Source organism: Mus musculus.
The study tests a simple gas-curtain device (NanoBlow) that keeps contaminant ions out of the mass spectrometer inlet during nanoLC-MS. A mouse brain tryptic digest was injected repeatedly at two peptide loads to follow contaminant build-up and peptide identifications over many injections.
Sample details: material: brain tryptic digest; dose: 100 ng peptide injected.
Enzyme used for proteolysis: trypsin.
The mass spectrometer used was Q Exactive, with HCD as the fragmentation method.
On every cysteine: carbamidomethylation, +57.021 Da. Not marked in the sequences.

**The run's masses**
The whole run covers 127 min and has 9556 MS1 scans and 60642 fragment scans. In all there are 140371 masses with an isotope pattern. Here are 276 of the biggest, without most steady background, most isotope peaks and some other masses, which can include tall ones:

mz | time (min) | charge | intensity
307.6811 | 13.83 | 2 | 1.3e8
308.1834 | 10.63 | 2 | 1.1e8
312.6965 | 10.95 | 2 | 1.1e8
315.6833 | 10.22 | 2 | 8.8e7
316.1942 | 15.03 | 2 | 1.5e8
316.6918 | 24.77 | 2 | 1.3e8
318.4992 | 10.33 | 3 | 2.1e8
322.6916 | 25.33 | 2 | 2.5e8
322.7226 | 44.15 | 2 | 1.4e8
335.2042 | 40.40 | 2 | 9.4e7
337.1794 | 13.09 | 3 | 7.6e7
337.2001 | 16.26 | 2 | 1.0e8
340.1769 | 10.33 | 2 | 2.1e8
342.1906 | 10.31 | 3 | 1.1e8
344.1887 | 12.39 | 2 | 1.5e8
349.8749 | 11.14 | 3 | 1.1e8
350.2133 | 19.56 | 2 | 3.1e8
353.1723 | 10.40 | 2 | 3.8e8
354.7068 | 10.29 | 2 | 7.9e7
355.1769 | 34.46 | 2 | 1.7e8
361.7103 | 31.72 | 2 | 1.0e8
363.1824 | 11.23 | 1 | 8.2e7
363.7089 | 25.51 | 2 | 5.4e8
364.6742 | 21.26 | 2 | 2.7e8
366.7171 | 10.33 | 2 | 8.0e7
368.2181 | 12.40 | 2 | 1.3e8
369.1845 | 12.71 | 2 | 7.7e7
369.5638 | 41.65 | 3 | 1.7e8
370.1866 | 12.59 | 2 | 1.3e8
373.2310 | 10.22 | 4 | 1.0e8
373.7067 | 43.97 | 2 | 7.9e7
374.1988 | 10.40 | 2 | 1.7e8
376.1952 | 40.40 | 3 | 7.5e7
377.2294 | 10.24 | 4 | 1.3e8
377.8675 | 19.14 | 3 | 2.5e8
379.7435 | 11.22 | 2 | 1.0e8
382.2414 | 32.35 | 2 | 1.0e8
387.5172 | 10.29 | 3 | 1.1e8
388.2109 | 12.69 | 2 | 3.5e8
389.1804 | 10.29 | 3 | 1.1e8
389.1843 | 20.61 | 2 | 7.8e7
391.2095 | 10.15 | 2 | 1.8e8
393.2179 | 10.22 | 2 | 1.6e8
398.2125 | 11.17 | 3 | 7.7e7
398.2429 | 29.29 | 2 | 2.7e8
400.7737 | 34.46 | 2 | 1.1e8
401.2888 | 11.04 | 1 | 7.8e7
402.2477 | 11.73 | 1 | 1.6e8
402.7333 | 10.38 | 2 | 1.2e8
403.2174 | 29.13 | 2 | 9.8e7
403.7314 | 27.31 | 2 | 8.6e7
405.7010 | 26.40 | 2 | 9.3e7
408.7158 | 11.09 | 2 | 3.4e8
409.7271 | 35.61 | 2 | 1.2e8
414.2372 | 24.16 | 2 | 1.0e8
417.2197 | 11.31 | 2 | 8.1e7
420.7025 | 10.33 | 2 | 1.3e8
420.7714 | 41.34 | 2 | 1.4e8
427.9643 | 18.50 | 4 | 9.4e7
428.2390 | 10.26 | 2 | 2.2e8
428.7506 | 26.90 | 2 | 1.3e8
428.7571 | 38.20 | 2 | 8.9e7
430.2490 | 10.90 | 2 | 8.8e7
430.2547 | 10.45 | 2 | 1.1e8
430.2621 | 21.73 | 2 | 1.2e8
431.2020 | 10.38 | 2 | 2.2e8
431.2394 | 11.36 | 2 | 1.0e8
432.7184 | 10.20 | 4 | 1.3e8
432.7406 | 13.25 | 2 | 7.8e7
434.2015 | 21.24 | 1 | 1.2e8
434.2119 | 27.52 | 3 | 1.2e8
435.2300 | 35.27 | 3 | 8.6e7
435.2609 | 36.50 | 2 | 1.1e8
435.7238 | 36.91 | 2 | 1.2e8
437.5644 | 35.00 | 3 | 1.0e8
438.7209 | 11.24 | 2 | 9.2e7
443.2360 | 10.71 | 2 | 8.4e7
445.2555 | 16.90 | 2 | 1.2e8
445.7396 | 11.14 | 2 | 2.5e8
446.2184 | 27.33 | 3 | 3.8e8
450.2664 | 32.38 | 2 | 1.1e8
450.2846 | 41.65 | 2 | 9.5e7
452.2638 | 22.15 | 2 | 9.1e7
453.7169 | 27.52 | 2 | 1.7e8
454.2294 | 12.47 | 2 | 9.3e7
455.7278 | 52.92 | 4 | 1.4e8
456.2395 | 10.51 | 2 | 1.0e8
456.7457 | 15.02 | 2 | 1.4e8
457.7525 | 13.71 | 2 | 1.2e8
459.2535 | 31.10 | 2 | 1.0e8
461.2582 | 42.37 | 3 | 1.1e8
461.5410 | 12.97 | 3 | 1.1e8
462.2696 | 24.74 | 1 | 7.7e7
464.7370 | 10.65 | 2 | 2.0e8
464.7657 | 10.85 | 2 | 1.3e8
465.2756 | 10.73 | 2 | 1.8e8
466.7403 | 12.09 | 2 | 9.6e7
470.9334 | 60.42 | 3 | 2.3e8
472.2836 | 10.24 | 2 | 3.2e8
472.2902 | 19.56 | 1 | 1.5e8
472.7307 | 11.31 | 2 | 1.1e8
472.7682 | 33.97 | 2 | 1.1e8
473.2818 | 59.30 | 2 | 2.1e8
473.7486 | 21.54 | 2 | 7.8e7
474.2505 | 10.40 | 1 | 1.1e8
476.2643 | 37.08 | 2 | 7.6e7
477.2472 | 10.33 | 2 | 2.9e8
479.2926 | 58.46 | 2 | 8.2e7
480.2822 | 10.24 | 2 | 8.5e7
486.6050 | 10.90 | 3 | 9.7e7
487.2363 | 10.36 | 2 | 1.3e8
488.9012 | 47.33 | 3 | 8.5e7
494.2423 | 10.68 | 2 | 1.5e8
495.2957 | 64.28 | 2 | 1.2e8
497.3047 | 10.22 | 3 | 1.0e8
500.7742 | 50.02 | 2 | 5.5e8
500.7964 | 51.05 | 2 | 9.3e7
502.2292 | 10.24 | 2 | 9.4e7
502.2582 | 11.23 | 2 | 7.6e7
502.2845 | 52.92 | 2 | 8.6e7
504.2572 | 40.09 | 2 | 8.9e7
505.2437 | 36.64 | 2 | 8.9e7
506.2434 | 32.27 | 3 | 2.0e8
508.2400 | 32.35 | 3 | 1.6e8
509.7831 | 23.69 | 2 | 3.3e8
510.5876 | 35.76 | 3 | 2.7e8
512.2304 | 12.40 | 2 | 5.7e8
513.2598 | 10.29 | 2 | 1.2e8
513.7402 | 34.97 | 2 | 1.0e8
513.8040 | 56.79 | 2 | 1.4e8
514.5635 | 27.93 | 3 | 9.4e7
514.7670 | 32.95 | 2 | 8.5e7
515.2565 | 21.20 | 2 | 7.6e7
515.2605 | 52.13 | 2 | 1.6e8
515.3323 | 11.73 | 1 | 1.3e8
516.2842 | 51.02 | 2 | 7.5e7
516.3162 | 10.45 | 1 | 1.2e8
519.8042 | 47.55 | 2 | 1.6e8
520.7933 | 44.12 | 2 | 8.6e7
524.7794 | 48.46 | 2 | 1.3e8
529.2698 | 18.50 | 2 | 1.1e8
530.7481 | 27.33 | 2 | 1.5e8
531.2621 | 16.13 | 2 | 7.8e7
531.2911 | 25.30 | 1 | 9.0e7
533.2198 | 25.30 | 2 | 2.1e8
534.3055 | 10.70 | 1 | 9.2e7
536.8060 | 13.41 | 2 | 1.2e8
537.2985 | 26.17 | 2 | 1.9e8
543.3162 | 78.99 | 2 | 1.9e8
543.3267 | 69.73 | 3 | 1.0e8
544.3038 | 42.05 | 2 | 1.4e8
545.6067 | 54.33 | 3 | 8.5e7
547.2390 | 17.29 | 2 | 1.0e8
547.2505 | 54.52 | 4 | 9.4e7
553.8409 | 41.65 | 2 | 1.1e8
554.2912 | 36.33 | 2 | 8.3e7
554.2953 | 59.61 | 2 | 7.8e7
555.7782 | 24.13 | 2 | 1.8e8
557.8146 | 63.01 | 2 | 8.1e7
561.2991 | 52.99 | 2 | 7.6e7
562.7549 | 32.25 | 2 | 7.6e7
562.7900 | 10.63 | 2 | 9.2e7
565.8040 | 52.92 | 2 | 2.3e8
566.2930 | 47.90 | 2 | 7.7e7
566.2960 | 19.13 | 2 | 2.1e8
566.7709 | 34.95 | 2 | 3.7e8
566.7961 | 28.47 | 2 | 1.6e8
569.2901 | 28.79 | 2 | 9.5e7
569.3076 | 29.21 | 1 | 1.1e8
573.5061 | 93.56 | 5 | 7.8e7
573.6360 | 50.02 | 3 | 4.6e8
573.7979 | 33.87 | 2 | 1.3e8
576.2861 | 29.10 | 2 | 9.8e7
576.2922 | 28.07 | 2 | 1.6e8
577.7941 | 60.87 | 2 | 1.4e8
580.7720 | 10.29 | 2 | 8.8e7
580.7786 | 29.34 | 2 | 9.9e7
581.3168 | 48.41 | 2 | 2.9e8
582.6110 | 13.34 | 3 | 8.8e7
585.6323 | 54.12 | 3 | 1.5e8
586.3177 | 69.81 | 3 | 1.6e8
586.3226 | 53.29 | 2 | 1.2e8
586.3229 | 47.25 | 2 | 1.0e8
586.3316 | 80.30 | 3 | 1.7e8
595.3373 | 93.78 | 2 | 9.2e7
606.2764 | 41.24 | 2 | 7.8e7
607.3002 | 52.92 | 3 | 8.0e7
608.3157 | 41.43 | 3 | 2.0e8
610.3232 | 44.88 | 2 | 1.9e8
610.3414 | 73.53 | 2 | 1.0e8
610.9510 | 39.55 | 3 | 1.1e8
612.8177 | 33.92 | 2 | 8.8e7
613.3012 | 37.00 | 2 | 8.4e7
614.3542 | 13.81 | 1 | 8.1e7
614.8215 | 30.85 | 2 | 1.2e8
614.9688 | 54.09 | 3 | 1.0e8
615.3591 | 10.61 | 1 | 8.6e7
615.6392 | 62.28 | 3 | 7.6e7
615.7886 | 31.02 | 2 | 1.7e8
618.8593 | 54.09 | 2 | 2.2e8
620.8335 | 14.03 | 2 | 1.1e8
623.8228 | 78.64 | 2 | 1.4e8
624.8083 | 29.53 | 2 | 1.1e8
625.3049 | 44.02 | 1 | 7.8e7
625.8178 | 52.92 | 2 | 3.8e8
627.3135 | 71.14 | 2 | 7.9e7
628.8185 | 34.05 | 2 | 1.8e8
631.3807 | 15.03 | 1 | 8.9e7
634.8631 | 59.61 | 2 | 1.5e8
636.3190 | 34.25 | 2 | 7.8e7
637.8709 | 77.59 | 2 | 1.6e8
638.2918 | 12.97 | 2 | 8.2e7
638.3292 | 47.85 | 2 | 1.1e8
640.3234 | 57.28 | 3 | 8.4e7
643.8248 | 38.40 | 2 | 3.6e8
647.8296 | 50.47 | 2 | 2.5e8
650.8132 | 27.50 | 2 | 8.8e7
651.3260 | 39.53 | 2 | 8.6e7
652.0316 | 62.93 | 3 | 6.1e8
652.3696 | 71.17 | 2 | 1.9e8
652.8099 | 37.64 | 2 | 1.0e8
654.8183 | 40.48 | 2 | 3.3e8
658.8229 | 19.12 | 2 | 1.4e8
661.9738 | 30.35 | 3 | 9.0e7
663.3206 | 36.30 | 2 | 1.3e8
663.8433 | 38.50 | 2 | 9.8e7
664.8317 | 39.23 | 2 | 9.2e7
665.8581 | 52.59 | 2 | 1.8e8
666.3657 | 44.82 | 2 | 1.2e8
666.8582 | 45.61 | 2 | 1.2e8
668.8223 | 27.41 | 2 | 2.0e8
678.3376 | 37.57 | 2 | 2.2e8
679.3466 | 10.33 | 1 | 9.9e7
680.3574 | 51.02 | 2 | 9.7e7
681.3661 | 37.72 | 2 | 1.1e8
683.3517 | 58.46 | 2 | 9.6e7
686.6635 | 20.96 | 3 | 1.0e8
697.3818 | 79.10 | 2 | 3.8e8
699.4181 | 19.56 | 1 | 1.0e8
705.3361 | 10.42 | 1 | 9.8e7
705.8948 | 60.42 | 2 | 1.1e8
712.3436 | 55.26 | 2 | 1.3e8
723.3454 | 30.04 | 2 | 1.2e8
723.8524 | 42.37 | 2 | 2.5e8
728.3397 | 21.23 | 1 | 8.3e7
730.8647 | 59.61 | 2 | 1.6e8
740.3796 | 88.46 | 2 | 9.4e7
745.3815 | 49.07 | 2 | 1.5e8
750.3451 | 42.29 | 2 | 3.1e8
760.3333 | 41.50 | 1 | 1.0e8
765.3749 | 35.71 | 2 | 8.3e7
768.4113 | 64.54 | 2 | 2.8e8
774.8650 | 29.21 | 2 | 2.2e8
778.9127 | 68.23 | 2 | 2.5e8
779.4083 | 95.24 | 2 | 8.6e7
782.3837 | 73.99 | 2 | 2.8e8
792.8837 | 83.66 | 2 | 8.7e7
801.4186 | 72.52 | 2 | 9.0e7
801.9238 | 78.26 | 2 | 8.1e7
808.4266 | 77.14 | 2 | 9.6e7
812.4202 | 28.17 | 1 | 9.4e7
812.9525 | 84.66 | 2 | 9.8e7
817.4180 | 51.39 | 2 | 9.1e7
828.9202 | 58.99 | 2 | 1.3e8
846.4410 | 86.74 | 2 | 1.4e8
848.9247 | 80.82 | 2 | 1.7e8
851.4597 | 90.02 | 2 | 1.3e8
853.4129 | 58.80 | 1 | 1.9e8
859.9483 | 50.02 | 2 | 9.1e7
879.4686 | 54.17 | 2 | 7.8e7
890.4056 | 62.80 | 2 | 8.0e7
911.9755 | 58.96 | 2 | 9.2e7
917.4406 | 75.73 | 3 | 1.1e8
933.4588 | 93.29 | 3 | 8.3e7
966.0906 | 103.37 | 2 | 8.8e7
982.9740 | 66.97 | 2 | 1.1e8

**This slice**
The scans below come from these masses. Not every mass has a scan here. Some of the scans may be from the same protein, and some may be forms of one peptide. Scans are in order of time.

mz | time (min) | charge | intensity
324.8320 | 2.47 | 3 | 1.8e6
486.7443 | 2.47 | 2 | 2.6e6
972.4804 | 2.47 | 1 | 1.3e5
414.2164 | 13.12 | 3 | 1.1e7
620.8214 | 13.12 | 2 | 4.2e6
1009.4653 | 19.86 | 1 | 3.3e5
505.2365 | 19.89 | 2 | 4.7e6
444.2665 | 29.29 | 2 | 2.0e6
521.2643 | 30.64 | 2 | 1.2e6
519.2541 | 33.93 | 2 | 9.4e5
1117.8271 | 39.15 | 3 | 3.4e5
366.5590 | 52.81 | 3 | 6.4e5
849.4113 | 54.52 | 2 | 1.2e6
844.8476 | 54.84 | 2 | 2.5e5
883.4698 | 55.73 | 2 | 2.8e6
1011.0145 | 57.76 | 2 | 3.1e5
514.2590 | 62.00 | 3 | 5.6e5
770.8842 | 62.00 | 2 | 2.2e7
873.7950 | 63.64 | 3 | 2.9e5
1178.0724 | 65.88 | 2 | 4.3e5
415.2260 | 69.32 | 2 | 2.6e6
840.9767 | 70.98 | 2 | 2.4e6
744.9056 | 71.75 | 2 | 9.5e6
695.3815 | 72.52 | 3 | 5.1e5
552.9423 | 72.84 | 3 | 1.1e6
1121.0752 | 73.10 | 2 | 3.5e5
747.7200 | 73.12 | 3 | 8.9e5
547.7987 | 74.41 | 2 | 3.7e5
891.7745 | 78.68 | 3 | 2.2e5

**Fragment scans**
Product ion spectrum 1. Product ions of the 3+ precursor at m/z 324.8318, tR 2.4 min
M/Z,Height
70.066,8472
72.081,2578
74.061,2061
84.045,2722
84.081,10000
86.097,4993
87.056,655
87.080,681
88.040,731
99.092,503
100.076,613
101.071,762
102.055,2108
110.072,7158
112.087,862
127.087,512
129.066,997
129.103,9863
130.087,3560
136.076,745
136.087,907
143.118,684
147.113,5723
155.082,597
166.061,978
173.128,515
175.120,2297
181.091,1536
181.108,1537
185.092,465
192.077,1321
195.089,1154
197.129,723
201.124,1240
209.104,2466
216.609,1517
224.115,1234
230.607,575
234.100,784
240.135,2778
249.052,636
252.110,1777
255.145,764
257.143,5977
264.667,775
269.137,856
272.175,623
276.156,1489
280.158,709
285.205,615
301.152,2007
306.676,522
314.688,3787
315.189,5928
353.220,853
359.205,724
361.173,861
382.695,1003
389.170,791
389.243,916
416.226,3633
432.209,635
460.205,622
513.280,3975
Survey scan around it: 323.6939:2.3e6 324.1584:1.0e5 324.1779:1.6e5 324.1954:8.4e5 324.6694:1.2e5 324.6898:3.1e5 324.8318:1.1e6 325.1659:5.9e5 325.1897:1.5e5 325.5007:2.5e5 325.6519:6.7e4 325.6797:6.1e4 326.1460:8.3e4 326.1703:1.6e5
Fragment matches:
y1 175.120
y2 272.175
y3 359.205
y4 416.226
y5 513.280
y5^2 257.143
y8^2 382.695
y9^3 301.152
b2 209.104
b5 460.205
b5^2 230.607
y2-NH3 255.145
a2 181.108
a5 432.209
int HGG 252.110
int HGGH 389.170
Imm-P 70.066
Imm-H 110.072
Imm-R-NH3 112.087
Putative peptide: AHGGHPGSPR (0.99)
Source protein: Proline-rich transmembrane protein 2 (Prrt2, E9PUL5)

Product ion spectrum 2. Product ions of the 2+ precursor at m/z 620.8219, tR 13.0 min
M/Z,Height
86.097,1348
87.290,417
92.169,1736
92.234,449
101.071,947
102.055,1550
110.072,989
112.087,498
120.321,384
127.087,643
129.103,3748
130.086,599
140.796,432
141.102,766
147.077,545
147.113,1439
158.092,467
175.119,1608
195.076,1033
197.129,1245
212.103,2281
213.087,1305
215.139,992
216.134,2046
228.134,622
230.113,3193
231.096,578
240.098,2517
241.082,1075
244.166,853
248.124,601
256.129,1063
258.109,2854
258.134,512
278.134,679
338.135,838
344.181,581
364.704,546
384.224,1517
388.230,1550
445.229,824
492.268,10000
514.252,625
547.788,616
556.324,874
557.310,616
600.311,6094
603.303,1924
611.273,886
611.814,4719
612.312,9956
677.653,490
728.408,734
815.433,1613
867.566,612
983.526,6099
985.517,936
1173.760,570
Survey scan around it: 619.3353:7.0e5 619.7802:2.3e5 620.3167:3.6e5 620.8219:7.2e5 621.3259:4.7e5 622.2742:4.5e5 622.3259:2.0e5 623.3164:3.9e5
Fragment matches:
y1 175.119
y3 388.230
y5 600.311
y6 728.408
y6^2 364.704
y7 815.433
y9 983.526
y9^2 492.268
b2 258.109
y1-NH3 158.092
y10-H2O^2 547.788
b2-H2O 240.098
b2-NH3 241.082
b3-NH3 338.135
a1 101.071
a2 230.113
prec-H2O^2 611.814
prec-NH3^2 612.312
int PD 213.087
int SK 216.134
int PAS 256.129
int PASK 384.224
Imm-E 102.055
Imm-R-NH3 112.087
Putative peptide: QEPASKPDVNR (0.99)
Source protein: Proline-rich transmembrane protein 2 (Prrt2, E9PUL5)

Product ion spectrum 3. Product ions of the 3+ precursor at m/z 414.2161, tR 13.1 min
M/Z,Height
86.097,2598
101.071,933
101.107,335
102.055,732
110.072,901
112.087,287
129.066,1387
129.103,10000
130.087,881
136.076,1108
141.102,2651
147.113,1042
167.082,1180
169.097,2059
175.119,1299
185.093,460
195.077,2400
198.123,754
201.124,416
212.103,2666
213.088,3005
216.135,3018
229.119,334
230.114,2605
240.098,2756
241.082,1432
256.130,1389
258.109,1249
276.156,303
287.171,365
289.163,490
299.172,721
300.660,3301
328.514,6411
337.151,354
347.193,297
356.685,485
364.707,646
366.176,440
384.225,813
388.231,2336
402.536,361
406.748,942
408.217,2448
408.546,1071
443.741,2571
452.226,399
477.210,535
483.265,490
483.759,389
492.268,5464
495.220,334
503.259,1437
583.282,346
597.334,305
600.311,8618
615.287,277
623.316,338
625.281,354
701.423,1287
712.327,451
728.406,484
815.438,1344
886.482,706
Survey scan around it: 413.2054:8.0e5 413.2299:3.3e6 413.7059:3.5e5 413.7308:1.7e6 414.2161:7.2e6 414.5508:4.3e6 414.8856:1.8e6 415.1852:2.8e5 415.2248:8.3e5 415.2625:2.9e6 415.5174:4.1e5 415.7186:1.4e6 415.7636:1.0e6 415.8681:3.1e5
Same neutral mass as scan 2, at another charge and at about the same time. Recurring here: scan 2's b2, y1, y3, y5, y6, y6^2, y7 and y9^2.
Fragment matches:
y1 175.119
y2 289.163
y3 388.231
y4 503.259
y5 600.311
y5^2 300.660
y6 728.406
y6^2 364.707
y7 815.438
y8 886.482
y8^2 443.741
y9^2 492.268
y9^3 328.514
b2 258.109
y5-NH3 583.282
y9-H2O^2 483.265
y9-NH3^2 483.759
b2-H2O 240.098
b2-NH3 241.082
b3-H2O 337.151
b5-H2O 495.220
b6-H2O 623.316
a1 101.071
a2 230.114
int PA-CO 141.102
int PA 169.097
int PD-CO 185.093
int SK-H2O 198.123
int PD 213.088
int SK 216.135
int PAS 256.130
int ASK 287.171
int PASK 384.225
Imm-K 101.107
Imm-E 102.055
Imm-R-NH3 112.087
Putative peptide: QEPASKPDVNR (0.99)
Source protein: Proline-rich transmembrane protein 2 (Prrt2, E9PUL5)

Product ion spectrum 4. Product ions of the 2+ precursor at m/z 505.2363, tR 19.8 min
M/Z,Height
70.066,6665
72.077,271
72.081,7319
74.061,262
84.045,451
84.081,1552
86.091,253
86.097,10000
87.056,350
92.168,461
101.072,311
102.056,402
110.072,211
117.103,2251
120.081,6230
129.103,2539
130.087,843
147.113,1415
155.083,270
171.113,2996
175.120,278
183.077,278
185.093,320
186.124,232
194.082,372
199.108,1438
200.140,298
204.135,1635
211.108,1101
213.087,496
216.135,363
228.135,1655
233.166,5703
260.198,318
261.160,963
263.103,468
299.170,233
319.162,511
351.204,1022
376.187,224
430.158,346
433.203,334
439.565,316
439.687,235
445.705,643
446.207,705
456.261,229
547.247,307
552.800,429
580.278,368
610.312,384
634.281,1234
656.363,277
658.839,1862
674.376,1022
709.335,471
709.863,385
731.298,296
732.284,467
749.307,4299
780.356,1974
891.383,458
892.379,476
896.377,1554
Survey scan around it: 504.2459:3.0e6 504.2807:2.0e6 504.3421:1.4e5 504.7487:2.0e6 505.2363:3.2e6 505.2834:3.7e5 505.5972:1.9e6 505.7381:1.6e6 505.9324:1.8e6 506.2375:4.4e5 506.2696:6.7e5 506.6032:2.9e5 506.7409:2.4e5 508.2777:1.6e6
Fragment matches:
y1 147.113
y2 204.135
y3 319.162
y4 433.203
y5 547.247
y6 634.281
y7 749.307
y8 896.377
b2 261.160
b3 376.187
y1-H2O 129.103
y1-NH3 130.087
y2-H2O 186.124
y7-H2O 731.298
y7-NH3 732.284
y8-H2O^2 439.687
a2 233.166
int FD 263.103
Imm-K-NH3 84.081
Imm-L/I 86.097
Imm-N 87.056
Imm-F 120.081
Putative peptide: LFDSNNDGK (0.99)
Source protein: Calbindin (Calb1, P12658)

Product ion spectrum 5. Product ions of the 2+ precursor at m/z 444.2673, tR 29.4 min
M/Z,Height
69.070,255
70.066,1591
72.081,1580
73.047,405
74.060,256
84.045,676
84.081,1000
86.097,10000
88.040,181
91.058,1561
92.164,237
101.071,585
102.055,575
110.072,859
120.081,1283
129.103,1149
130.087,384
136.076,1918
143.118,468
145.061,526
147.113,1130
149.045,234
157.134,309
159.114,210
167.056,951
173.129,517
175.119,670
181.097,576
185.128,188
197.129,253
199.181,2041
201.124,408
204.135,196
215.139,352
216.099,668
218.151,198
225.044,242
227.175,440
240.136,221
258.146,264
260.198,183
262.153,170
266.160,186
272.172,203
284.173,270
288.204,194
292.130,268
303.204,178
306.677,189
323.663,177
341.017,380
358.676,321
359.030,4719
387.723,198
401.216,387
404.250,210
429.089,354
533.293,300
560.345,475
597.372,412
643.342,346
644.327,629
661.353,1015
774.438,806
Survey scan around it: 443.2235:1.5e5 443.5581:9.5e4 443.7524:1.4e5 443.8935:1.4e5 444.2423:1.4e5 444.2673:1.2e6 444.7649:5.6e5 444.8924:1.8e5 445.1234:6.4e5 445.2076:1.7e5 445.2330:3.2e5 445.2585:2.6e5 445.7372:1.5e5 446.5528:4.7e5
Fragment matches:
y1 147.113
y2 260.198
y4 404.250
y5 533.293
y6 661.353
y7 774.438
y7^2 387.723
b2 227.175
y1-H2O 129.103
y1-NH3 130.087
y5-H2O^2 258.146
y6-H2O 643.342
y6-NH3 644.327
a2 199.181
Imm-E-H2O 84.045
Imm-K-NH3 84.081
Imm-L/I 86.097
Imm-Q 101.071
Imm-E 102.055
Putative peptide: ILQESGLK (0.50); else LIQESGLK (0.50)
Source protein: Flavin reductase (NADPH) (Blvrb, Q923D2)

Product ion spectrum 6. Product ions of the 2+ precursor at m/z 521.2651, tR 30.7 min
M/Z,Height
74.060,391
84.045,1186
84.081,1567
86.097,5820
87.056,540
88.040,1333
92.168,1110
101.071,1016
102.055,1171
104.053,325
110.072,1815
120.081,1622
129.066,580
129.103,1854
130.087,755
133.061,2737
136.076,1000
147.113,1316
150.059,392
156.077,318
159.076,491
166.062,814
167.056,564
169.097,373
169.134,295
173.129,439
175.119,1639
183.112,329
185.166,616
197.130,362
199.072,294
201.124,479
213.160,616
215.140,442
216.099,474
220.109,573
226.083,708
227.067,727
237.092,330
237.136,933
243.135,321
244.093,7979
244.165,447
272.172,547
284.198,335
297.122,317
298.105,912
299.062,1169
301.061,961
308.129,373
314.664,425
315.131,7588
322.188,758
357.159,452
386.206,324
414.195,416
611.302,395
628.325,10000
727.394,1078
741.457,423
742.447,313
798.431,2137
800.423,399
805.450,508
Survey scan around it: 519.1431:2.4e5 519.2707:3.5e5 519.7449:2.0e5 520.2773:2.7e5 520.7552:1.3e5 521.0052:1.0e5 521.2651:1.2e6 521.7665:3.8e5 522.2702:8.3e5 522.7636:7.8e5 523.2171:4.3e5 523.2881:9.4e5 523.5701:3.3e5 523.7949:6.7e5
Fragment matches:
y1 175.119
y2 272.172
y5 628.325
y5^2 314.664
y6 727.394
y7 798.431
b2 244.093
b3 315.131
b4 414.195
y5-NH3 611.302
b2-H2O 226.083
b2-NH3 227.067
b3-H2O 297.122
b3-NH3 298.105
a1 88.040
a2 216.099
a4 386.206
int VP-CO 169.134
int VP 197.130
int PVC 357.159
Imm-Q-NH3 84.045
Imm-Q 101.071
Putative peptide: DQAVPVCPR (0.99)
Source protein: a variant or close relative of MAP7 domain-containing protein 1 (Map7d1, A2AJI0)

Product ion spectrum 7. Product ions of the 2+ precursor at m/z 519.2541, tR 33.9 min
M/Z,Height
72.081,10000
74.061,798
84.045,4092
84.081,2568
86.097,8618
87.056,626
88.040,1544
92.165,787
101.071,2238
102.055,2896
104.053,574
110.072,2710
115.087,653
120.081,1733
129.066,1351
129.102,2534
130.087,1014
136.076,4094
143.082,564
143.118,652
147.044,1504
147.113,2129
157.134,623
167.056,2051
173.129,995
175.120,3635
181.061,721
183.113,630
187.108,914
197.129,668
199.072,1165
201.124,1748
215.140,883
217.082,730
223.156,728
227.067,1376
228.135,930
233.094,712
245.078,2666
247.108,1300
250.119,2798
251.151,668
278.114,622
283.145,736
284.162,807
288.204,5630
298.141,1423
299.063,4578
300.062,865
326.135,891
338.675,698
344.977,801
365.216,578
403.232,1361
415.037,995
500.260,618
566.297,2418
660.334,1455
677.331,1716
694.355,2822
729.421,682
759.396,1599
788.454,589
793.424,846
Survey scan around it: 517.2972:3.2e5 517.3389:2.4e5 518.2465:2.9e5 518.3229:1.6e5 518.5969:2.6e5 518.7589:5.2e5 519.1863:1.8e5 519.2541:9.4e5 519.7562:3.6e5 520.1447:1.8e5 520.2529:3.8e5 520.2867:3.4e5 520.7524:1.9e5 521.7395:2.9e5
Fragment matches:
y1 175.120
y2 288.204
y3 403.232
y4 566.297
y5 694.355
y6 793.424
b2 245.078
y5-NH3 677.331
y5-H2O^2 338.675
b2-H2O 227.067
b3-H2O 326.135
a1 102.055
a2 217.082
int VQ 228.135
Imm-V 72.081
Imm-E-H2O 84.045
Imm-L/I 86.097
Imm-D 88.040
Imm-Q 101.071
Imm-Y 136.076
Putative peptide: EDVQYDLR (0.99)
Source protein: Phosphatidylinositol 4-phosphate 5-kinase type-1 gamma (Pip5k1c, O70161)

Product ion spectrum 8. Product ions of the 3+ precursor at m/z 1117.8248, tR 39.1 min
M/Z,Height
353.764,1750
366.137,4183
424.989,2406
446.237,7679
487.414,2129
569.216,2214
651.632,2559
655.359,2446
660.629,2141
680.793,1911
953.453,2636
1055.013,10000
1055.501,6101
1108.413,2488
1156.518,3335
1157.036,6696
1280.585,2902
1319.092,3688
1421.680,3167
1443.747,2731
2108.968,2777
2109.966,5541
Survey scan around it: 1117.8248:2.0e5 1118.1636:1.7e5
Fragment matches: -
Putative peptide: no confident match

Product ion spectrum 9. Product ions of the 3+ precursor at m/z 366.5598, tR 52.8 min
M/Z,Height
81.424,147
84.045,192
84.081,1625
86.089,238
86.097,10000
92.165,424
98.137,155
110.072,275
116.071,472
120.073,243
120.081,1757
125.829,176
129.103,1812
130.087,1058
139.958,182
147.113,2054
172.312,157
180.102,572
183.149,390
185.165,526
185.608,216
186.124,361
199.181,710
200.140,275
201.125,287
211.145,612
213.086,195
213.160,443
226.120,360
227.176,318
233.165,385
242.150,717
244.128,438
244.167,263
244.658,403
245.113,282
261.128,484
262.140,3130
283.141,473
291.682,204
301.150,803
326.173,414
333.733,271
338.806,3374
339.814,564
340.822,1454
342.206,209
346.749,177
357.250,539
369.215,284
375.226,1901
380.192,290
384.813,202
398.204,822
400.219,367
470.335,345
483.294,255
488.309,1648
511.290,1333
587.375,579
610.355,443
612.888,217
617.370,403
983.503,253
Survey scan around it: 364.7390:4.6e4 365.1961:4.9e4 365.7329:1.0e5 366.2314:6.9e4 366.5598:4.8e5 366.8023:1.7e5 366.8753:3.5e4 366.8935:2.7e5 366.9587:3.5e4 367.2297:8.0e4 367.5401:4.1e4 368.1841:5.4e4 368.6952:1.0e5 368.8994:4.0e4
Fragment matches:
y1 147.113
y2 262.140
y3 375.226
y4 488.309
y4^2 244.658
y5 587.375
b2 186.124
b3 301.150
b4 398.204
b5 511.290
b6 610.355
y1-H2O 129.103
y1-NH3 130.087
y2-H2O 244.128
y2-NH3 245.113
b3-H2O 283.141
b4-H2O 380.192
a5 483.294
int PL-CO 183.149
int LV-CO 185.165
int LL-CO 199.181
int PL 211.145
int DP 213.086
int LV 213.160
int LL 227.176
int DPL 326.173
int LLD 342.206
Imm-K-NH3 84.081
Imm-L/I 86.097
Putative peptide: GKDPLVLLDK (0.99)
Source protein: Reticulon-3 (Rtn3, Q9ES97)

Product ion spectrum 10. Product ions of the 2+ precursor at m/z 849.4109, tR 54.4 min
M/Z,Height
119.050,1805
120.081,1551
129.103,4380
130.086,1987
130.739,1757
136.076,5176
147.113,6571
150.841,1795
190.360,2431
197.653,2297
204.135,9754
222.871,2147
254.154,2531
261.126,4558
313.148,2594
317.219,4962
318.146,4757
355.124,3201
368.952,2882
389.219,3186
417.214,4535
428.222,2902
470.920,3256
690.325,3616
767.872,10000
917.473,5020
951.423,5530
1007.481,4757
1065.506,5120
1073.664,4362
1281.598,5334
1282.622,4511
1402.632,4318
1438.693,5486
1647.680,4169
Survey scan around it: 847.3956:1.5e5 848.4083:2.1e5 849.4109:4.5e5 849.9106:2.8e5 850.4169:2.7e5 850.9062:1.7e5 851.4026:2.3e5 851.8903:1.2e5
Fragment matches:
y1 147.113
y2 204.135
y3 317.219
y6 690.325
y11 1281.598
y14^2 767.872
b2 261.126
b3 318.146
b4 417.214
y1-H2O 129.103
y1-NH3 130.086
a4 389.219
Imm-Y 136.076
Putative peptide: YPGVSNYQVEEDIGK (0.99)
Source protein: NEDD8-activating enzyme E1 regulatory subunit (Nae1, Q8VBW6)

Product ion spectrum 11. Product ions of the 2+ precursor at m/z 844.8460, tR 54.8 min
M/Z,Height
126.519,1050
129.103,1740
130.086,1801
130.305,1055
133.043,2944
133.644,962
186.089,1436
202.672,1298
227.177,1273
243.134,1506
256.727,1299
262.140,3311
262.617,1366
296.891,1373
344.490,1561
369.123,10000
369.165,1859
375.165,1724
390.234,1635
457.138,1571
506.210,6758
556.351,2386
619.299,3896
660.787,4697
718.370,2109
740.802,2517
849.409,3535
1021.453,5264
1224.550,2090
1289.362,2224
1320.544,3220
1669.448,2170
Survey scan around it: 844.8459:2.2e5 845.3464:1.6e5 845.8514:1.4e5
Fragment matches:
y2 262.140
y4 506.210
y5 619.299
y6 718.370
y7 849.409
y9 1021.453
y12^2 660.787
y13^2 740.802
b3 369.123
y1-H2O 129.103
y1-NH3 130.086
Imm-C(cam) 133.043
Putative peptide: [-17.0265]-QPCPSDGDMVIDEDK (0.99)
Source protein: PC4 and SFRS1-interacting protein (Psip1, Q99JF8)

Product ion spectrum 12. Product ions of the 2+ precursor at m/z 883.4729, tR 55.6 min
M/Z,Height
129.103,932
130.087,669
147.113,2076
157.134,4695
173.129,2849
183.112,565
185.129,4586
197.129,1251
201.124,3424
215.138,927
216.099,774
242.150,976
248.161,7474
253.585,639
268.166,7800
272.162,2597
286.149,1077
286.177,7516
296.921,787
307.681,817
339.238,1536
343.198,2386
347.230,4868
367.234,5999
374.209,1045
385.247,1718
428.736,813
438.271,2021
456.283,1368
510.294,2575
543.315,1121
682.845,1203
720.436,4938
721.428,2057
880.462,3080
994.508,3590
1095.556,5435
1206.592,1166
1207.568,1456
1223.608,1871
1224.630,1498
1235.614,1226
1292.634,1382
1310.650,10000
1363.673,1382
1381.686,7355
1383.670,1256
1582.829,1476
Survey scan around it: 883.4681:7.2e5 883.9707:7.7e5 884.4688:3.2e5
Fragment matches:
y1 147.113
y2 248.161
y3 347.230
y4 510.294
y6 720.436
y7 880.462
y8 994.508
y9 1095.556
y10 1223.608
y11 1310.650
y12 1381.686
b2 185.129
b3 286.177
b4 385.247
b5 456.283
b6 543.315
y1-H2O 129.103
y1-NH3 130.087
y10-NH3 1206.592
y11-H2O 1292.634
y12-H2O 1363.673
b3-H2O 268.166
b4-H2O 367.234
b5-H2O 438.271
a2 157.134
int TV-CO 173.129
int TV-H2O 183.112
int TV 201.124
int SQ 216.099
int TVA 272.162
int PLY 374.209
Putative peptide: AITVASQTNCPLYVTK (0.99)
Source protein: Dihydropyrimidinase-related protein 3 (Dpysl3, Q62188)

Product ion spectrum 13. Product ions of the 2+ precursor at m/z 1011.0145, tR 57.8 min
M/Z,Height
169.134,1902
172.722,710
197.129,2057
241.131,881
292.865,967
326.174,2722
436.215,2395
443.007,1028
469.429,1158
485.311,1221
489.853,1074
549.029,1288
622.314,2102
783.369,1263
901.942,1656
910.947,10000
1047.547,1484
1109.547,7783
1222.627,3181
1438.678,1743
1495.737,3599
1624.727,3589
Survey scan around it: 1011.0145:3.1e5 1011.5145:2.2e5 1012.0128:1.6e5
Fragment matches:
y4 436.215
y6 622.314
y11 1109.547
y12 1222.627
y15 1495.737
y18^2 910.947
y18-H2O^2 901.942
int PV-CO 169.134
int PV 197.129
int PVE 326.174
Putative peptide: VTPVEGSEIGSETLSVSSSR (0.90)
Source protein: Phospholipid phosphatase-related protein type 4 (Plppr4, Q7TME0)

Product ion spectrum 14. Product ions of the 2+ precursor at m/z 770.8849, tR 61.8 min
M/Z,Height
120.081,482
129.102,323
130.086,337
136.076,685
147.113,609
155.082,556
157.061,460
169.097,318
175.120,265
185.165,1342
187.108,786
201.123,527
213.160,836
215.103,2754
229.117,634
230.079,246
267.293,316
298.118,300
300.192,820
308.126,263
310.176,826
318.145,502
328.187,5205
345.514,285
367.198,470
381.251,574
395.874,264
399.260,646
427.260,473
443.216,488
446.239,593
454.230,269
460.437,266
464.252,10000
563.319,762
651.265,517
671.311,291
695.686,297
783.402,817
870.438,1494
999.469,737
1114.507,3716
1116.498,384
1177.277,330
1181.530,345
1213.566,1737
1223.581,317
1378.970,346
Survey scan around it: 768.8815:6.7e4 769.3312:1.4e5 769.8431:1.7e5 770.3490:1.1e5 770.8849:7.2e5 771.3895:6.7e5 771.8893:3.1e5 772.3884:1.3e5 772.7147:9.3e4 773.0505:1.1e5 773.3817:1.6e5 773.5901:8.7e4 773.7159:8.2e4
Fragment matches:
y1 147.113
y2 310.176
y3 367.198
y4 464.252
y5 563.319
y7 783.402
y8 870.438
y10 1114.507
y11 1213.566
b2 215.103
b3 328.187
b4 427.260
y1-H2O 129.102
y1-NH3 130.086
y4-H2O 446.239
a2 187.108
a3 300.192
a4 399.260
int PG 155.082
int LV-CO 185.165
int DL-CO 201.123
int LV 213.160
int DL 229.117
int SGY 308.126
int PGY 318.145
int DLVD 443.216
Imm-Y 136.076
Putative peptide: VDLVDESGYVPGYK (0.99)
Source protein: Tubulin polymerization-promoting protein (Tppp, Q7TQD2)

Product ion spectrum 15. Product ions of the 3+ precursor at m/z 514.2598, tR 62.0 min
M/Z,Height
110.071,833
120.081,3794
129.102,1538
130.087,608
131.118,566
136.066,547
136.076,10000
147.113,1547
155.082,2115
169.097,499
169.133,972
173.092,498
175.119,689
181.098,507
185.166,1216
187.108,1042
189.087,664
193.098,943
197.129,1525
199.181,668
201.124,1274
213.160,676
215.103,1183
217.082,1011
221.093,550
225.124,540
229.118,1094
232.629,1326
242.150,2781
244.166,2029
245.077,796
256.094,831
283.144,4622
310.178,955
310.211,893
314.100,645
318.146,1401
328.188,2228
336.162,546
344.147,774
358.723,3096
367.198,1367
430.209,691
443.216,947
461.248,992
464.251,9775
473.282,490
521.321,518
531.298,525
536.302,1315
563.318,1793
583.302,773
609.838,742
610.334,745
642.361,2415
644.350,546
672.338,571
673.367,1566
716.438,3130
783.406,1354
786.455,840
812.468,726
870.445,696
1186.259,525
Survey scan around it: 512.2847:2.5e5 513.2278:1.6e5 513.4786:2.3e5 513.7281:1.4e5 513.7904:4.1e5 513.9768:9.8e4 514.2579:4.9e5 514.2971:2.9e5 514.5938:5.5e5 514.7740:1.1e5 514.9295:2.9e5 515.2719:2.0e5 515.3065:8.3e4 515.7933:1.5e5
Same neutral mass as scan 14, at another charge and at about the same time. The peaks in common include scan 14's b3, y1, y2, y3, y4, y5, y7 and y8.
Fragment matches:
y1 147.113
y2 310.178
y3 367.198
y4 464.251
y4^2 232.629
y5 563.318
y7 783.406
y8 870.445
b2 215.103
b3 328.188
y1-H2O 129.102
y1-NH3 130.087
a2 187.108
int PGY 318.146
int VDE 344.147
int DLVD 443.216
Imm-Y 136.076
Putative peptide: VDLVDESGYVPGYK (0.99)
Source protein: Tubulin polymerization-promoting protein (Tppp, Q7TQD2)

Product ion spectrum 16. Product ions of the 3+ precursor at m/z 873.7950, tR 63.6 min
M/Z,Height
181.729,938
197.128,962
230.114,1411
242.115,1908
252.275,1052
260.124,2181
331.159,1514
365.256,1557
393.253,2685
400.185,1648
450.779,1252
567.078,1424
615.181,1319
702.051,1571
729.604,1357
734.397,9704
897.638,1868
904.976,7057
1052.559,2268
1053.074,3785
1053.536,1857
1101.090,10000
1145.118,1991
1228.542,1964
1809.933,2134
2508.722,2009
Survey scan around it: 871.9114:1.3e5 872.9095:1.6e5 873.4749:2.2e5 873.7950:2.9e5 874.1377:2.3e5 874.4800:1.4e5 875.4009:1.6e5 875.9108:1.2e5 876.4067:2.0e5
Fragment matches:
y16^2 904.976
y19^2 1052.559
y20^2 1101.090
b3 260.124
b4 331.159
b3-H2O 242.115
b5-H2O 400.185
int SAA 230.114
Putative peptide: TSAASPPVVPSAEQPRPIVEEELSK with an M+1 precursor (0.60); else another sequence or form (0.40)
Source protein: Protein phosphatase inhibitor 2 (Ppp1r2, Q9DCL8), if the peptide is right

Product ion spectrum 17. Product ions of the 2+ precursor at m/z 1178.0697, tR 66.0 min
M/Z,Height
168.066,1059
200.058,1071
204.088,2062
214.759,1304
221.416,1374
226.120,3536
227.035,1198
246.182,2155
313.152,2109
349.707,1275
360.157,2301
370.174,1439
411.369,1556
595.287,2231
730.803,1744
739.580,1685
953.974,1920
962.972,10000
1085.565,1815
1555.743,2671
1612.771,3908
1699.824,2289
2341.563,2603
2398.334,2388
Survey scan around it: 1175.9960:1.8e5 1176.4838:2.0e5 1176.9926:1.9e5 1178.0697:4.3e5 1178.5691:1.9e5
Fragment matches:
y2 246.182
y14 1555.743
y15 1612.771
y16 1699.824
y18^2 962.972
b3 360.157
y18-H2O^2 953.974
int PQ 226.120
int PQS 313.152
int PQSG 370.174
int PQSGPQ 595.287
Putative peptide: [-17.0265]-QTFAPQSGPQSSSDILEHTDVK (0.90)
Source protein: Reticulon-3 (Rtn3, Q9ES97)

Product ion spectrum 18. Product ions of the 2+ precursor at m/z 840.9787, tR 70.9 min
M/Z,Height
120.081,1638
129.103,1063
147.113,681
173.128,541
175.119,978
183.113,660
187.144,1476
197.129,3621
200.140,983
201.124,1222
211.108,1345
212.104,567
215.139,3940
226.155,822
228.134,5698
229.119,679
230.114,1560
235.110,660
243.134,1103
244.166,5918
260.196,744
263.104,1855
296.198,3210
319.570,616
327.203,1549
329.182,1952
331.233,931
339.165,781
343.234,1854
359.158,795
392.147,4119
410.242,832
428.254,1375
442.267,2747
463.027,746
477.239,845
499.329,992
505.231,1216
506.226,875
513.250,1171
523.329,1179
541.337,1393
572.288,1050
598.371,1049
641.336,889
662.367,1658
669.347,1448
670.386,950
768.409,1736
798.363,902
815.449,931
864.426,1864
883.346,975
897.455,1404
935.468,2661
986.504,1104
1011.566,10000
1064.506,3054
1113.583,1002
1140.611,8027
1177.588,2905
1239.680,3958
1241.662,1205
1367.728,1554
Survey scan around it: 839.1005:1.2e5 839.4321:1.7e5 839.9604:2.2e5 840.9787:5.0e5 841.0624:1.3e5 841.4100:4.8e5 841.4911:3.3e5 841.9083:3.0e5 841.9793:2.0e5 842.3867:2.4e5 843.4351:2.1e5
Fragment matches:
y1 147.113
y2 244.166
y3 343.234
y5 499.329
y8 815.449
y10 1011.566
y11 1140.611
y12 1239.680
y13 1367.728
b2 215.139
b4 442.267
b5 541.337
b6 670.386
y1-H2O 129.103
y2-H2O 226.155
b2-H2O 197.129
b3-H2O 296.198
b5-H2O 523.329
a2 187.144
int TV-CO 173.128
int TV-H2O 183.113
int VQ-CO 200.140
int TV 201.124
int VE-H2O 211.108
int VQ 228.134
int VE 229.119
int VQV 327.203
int TVQ 329.182
int TVQV 428.254
int PVCGV 513.250
Putative peptide: ITVQVEPVCGVGVVPK (0.99)
Source protein: Phosphatidylinositol 4-phosphate 5-kinase type-1 gamma (Pip5k1c, O70161)
Probably mixed in: FDEILEASDGIM[+15.9949]VAR (2+, m/z 841.42): y1 175.119, b2 263.104, b3 392.147, b4 505.231, y6 662.367, y8 864.426, y9 935.468, y10 1064.506, y11 1177.588

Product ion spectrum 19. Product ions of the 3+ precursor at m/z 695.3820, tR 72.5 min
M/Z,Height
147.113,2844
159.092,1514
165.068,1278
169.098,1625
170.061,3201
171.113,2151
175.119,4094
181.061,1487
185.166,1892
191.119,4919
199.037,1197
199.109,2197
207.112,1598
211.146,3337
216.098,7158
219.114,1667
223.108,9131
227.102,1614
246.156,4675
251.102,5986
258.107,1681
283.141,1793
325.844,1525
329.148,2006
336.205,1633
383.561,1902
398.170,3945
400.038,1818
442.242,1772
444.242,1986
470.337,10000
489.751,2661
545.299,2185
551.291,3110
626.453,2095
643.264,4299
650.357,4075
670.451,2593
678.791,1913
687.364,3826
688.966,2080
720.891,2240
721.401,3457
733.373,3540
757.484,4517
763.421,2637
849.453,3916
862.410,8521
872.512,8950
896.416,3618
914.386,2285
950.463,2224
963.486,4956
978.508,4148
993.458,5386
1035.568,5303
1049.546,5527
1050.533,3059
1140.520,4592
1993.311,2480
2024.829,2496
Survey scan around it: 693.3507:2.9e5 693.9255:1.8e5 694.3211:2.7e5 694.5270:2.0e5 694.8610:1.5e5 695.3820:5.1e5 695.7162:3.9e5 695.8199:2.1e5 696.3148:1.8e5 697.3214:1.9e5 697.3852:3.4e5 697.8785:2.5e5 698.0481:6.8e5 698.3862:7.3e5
Fragment matches:
y1 147.113
y4 470.337
y6 670.451
y7 757.484
y8 872.512
y9 1035.568
b2 216.098
b5 551.291
b6 650.357
b7 721.401
b8 849.453
b9 978.508
b9^2 489.751
b10 1049.546
y10-NH3^2 545.299
int AQE 329.148
int VVH 336.205
Putative peptide: SQVVHVAQEAYDSSLPLIK (0.99)
Source protein: Serine/threonine-protein kinase MRCK beta (Cdc42bpb, Q7TT50)

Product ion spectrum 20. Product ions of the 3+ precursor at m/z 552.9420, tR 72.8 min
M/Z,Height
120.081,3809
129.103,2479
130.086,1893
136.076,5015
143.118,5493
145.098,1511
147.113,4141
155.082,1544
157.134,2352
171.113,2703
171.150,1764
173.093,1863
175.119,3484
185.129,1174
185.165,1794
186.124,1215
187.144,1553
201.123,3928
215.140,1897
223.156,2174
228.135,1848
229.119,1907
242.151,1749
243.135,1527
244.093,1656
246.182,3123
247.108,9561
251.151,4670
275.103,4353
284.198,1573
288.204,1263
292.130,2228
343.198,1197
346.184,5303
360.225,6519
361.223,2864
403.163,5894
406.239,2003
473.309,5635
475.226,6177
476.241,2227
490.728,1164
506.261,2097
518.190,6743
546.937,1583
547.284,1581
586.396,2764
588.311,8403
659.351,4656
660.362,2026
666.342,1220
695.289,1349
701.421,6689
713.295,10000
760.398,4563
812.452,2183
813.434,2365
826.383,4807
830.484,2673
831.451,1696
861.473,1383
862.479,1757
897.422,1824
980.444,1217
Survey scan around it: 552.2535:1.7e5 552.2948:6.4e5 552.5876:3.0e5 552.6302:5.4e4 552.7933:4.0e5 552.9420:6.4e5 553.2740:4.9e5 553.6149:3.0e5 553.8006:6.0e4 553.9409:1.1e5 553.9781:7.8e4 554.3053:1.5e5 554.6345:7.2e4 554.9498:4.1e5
Fragment matches:
y1 175.119
y3 346.184
y4 475.226
y5 588.311
y6 659.351
y7 760.398
b2 251.151
b6 713.295
b7 826.383
b8 897.422
y8-H2O 813.434
b6-H2O 695.289
b9-H2O 980.444
b9-H2O^2 490.728
a2 223.156
prec-H2O^3 546.937
Putative peptide: HLTMDDLATALEGNR (0.99)
Source protein: Branched-chain-amino-acid aminotransferase, cytosolic (Bcat1, P24288)

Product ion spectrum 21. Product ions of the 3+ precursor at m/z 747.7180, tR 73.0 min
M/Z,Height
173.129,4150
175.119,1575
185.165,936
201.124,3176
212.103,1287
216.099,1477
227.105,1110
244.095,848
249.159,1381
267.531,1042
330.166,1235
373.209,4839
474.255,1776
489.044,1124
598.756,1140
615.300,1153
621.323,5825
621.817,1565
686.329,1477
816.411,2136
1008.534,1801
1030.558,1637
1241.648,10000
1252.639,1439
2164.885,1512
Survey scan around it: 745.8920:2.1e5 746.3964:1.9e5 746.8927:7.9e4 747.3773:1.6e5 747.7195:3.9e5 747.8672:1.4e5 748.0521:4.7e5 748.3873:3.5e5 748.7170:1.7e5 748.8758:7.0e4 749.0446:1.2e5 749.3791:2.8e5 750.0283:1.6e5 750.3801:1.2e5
Fragment matches:
y3 373.209
y4 474.255
y7 816.411
y11 1241.648
y11^2 621.323
b2 201.124
b3 330.166
b6 615.300
a2 173.129
int PN 212.103
int SQ 216.099
int PE 227.105
int NE 244.095
Putative peptide: SLEGEVASQVPNTLNEVTPEK (0.90)
Source protein: Reticulon-3 (Rtn3, Q9ES97)

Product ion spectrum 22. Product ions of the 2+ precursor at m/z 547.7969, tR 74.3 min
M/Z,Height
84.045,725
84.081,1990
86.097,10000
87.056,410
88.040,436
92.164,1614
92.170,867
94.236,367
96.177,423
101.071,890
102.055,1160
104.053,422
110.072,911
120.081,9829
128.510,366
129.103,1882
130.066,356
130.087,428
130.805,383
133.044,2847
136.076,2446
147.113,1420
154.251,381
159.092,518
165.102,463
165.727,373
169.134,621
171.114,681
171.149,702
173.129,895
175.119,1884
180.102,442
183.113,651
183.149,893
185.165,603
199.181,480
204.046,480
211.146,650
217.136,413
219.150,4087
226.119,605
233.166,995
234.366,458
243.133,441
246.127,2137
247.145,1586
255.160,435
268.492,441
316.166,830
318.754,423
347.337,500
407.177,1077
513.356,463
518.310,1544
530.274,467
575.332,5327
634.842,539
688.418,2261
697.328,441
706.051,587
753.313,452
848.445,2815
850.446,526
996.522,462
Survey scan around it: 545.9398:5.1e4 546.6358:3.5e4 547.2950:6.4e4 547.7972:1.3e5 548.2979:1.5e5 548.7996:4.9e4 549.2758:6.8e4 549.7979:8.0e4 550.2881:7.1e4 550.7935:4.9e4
Fragment matches:
y1 175.119
y4 518.310
y5 575.332
y6 688.418
y7 848.445
b2 247.145
b3 407.177
a2 219.150
int IG 171.114
Imm-L/I 86.097
Imm-F 120.081
Imm-C(cam) 133.044
Putative peptide: VFCIGPVFR (0.99)
Source protein: Aspartate--tRNA ligase, cytoplasmic (Dars1, Q922B2)

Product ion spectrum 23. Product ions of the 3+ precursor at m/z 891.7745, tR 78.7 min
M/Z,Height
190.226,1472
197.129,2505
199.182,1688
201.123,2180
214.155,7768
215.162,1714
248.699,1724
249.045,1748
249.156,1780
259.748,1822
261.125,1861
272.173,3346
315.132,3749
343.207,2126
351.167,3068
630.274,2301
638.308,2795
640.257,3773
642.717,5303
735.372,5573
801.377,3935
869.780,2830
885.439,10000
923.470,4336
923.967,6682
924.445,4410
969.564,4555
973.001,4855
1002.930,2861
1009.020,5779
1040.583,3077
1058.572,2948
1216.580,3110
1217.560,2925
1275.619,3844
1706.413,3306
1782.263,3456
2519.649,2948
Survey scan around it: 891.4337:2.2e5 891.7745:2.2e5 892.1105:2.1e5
Fragment matches:
y9 1058.572
y11 1275.619
y11^2 638.308
y16^2 923.470
y17^2 973.001
y22^2 1216.580
b6-H2O 640.257
a2 214.155
y16^2 M+1 923.967
Putative peptide: QLGDN[+0.9840]EAVTQEIVGCAHLENYALK (0.20); else QLGDNEAVTQEIVGCAHLENYALK with an M+1 precursor (0.20); else Q[+0.9840]LGDNEAVTQEIVGCAHLENYALK (0.05); else QLGDNEAVTQ[+0.9840]EIVGCAHLENYALK (0.05); else another sequence or form (0.50)
Source protein: Vacuolar protein sorting-associated protein VTA1 homolog (Vta1, Q9CR26), if the peptide is right

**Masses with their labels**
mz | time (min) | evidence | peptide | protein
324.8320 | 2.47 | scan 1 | AHGGHPGSPR | Prrt2
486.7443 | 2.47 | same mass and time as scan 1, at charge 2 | AHGGHPGSPR | Prrt2
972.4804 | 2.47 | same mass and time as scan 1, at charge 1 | AHGGHPGSPR | Prrt2
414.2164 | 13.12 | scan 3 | QEPASKPDVNR | Prrt2
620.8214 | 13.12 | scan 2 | QEPASKPDVNR | Prrt2
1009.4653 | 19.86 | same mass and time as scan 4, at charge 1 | LFDSNNDGK | Calb1
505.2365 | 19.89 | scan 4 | LFDSNNDGK | Calb1
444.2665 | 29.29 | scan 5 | ILQESGLK (I or L uncertain) | Blvrb
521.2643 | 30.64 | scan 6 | DQAVPVCPR | a variant or close relative of Map7d1
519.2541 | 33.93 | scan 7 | EDVQYDLR | Pip5k1c
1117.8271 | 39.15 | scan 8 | no label | -
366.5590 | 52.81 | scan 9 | GKDPLVLLDK | Rtn3
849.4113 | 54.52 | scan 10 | YPGVSNYQVEEDIGK | Nae1
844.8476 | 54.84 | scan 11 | [-17.0265]-QPCPSDGDMVIDEDK | Psip1
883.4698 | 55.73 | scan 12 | AITVASQTNCPLYVTK | Dpysl3
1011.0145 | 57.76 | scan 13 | VTPVEGSEIGSETLSVSSSR | Plppr4
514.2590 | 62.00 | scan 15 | VDLVDESGYVPGYK | Tppp
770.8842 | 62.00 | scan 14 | VDLVDESGYVPGYK | Tppp
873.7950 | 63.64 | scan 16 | TSAASPPVVPSAEQPRPIVEEELSK with an M+1 precursor (uncertain) | Ppp1r2, if the peptide is right
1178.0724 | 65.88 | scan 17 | [-17.0265]-QTFAPQSGPQSSSDILEHTDVK | Rtn3
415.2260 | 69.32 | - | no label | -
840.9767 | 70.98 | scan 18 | ITVQVEPVCGVGVVPK | Pip5k1c
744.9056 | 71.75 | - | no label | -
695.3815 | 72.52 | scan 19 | SQVVHVAQEAYDSSLPLIK | Cdc42bpb
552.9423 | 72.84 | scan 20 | HLTMDDLATALEGNR | Bcat1
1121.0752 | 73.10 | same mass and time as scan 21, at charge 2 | SLEGEVASQVPNTLNEVTPEK | Rtn3
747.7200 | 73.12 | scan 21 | SLEGEVASQVPNTLNEVTPEK | Rtn3
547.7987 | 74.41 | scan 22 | VFCIGPVFR | Dars1
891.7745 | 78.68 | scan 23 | QLGDN[+0.9840]EAVTQEIVGCAHLENYALK (only a guess) | Vta1, if the peptide is right

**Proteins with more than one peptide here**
- Scans 1, 2 and 3: 2 peptides of Proline-rich transmembrane protein 2 (Prrt2, E9PUL5). These scans cover residues 108-118 and 237-246 of its 346 residues.
- Scans 7 and 18: 2 peptides of Phosphatidylinositol 4-phosphate 5-kinase type-1 gamma (Pip5k1c, O70161). These scans cover residues 484-491 and 573-588 of its 661 residues.
- Scans 9, 17 and 21: 3 peptides of Reticulon-3 (Rtn3, Q9ES97). These scans cover residues 118-127, 529-549 and 710-731 of its 964 residues.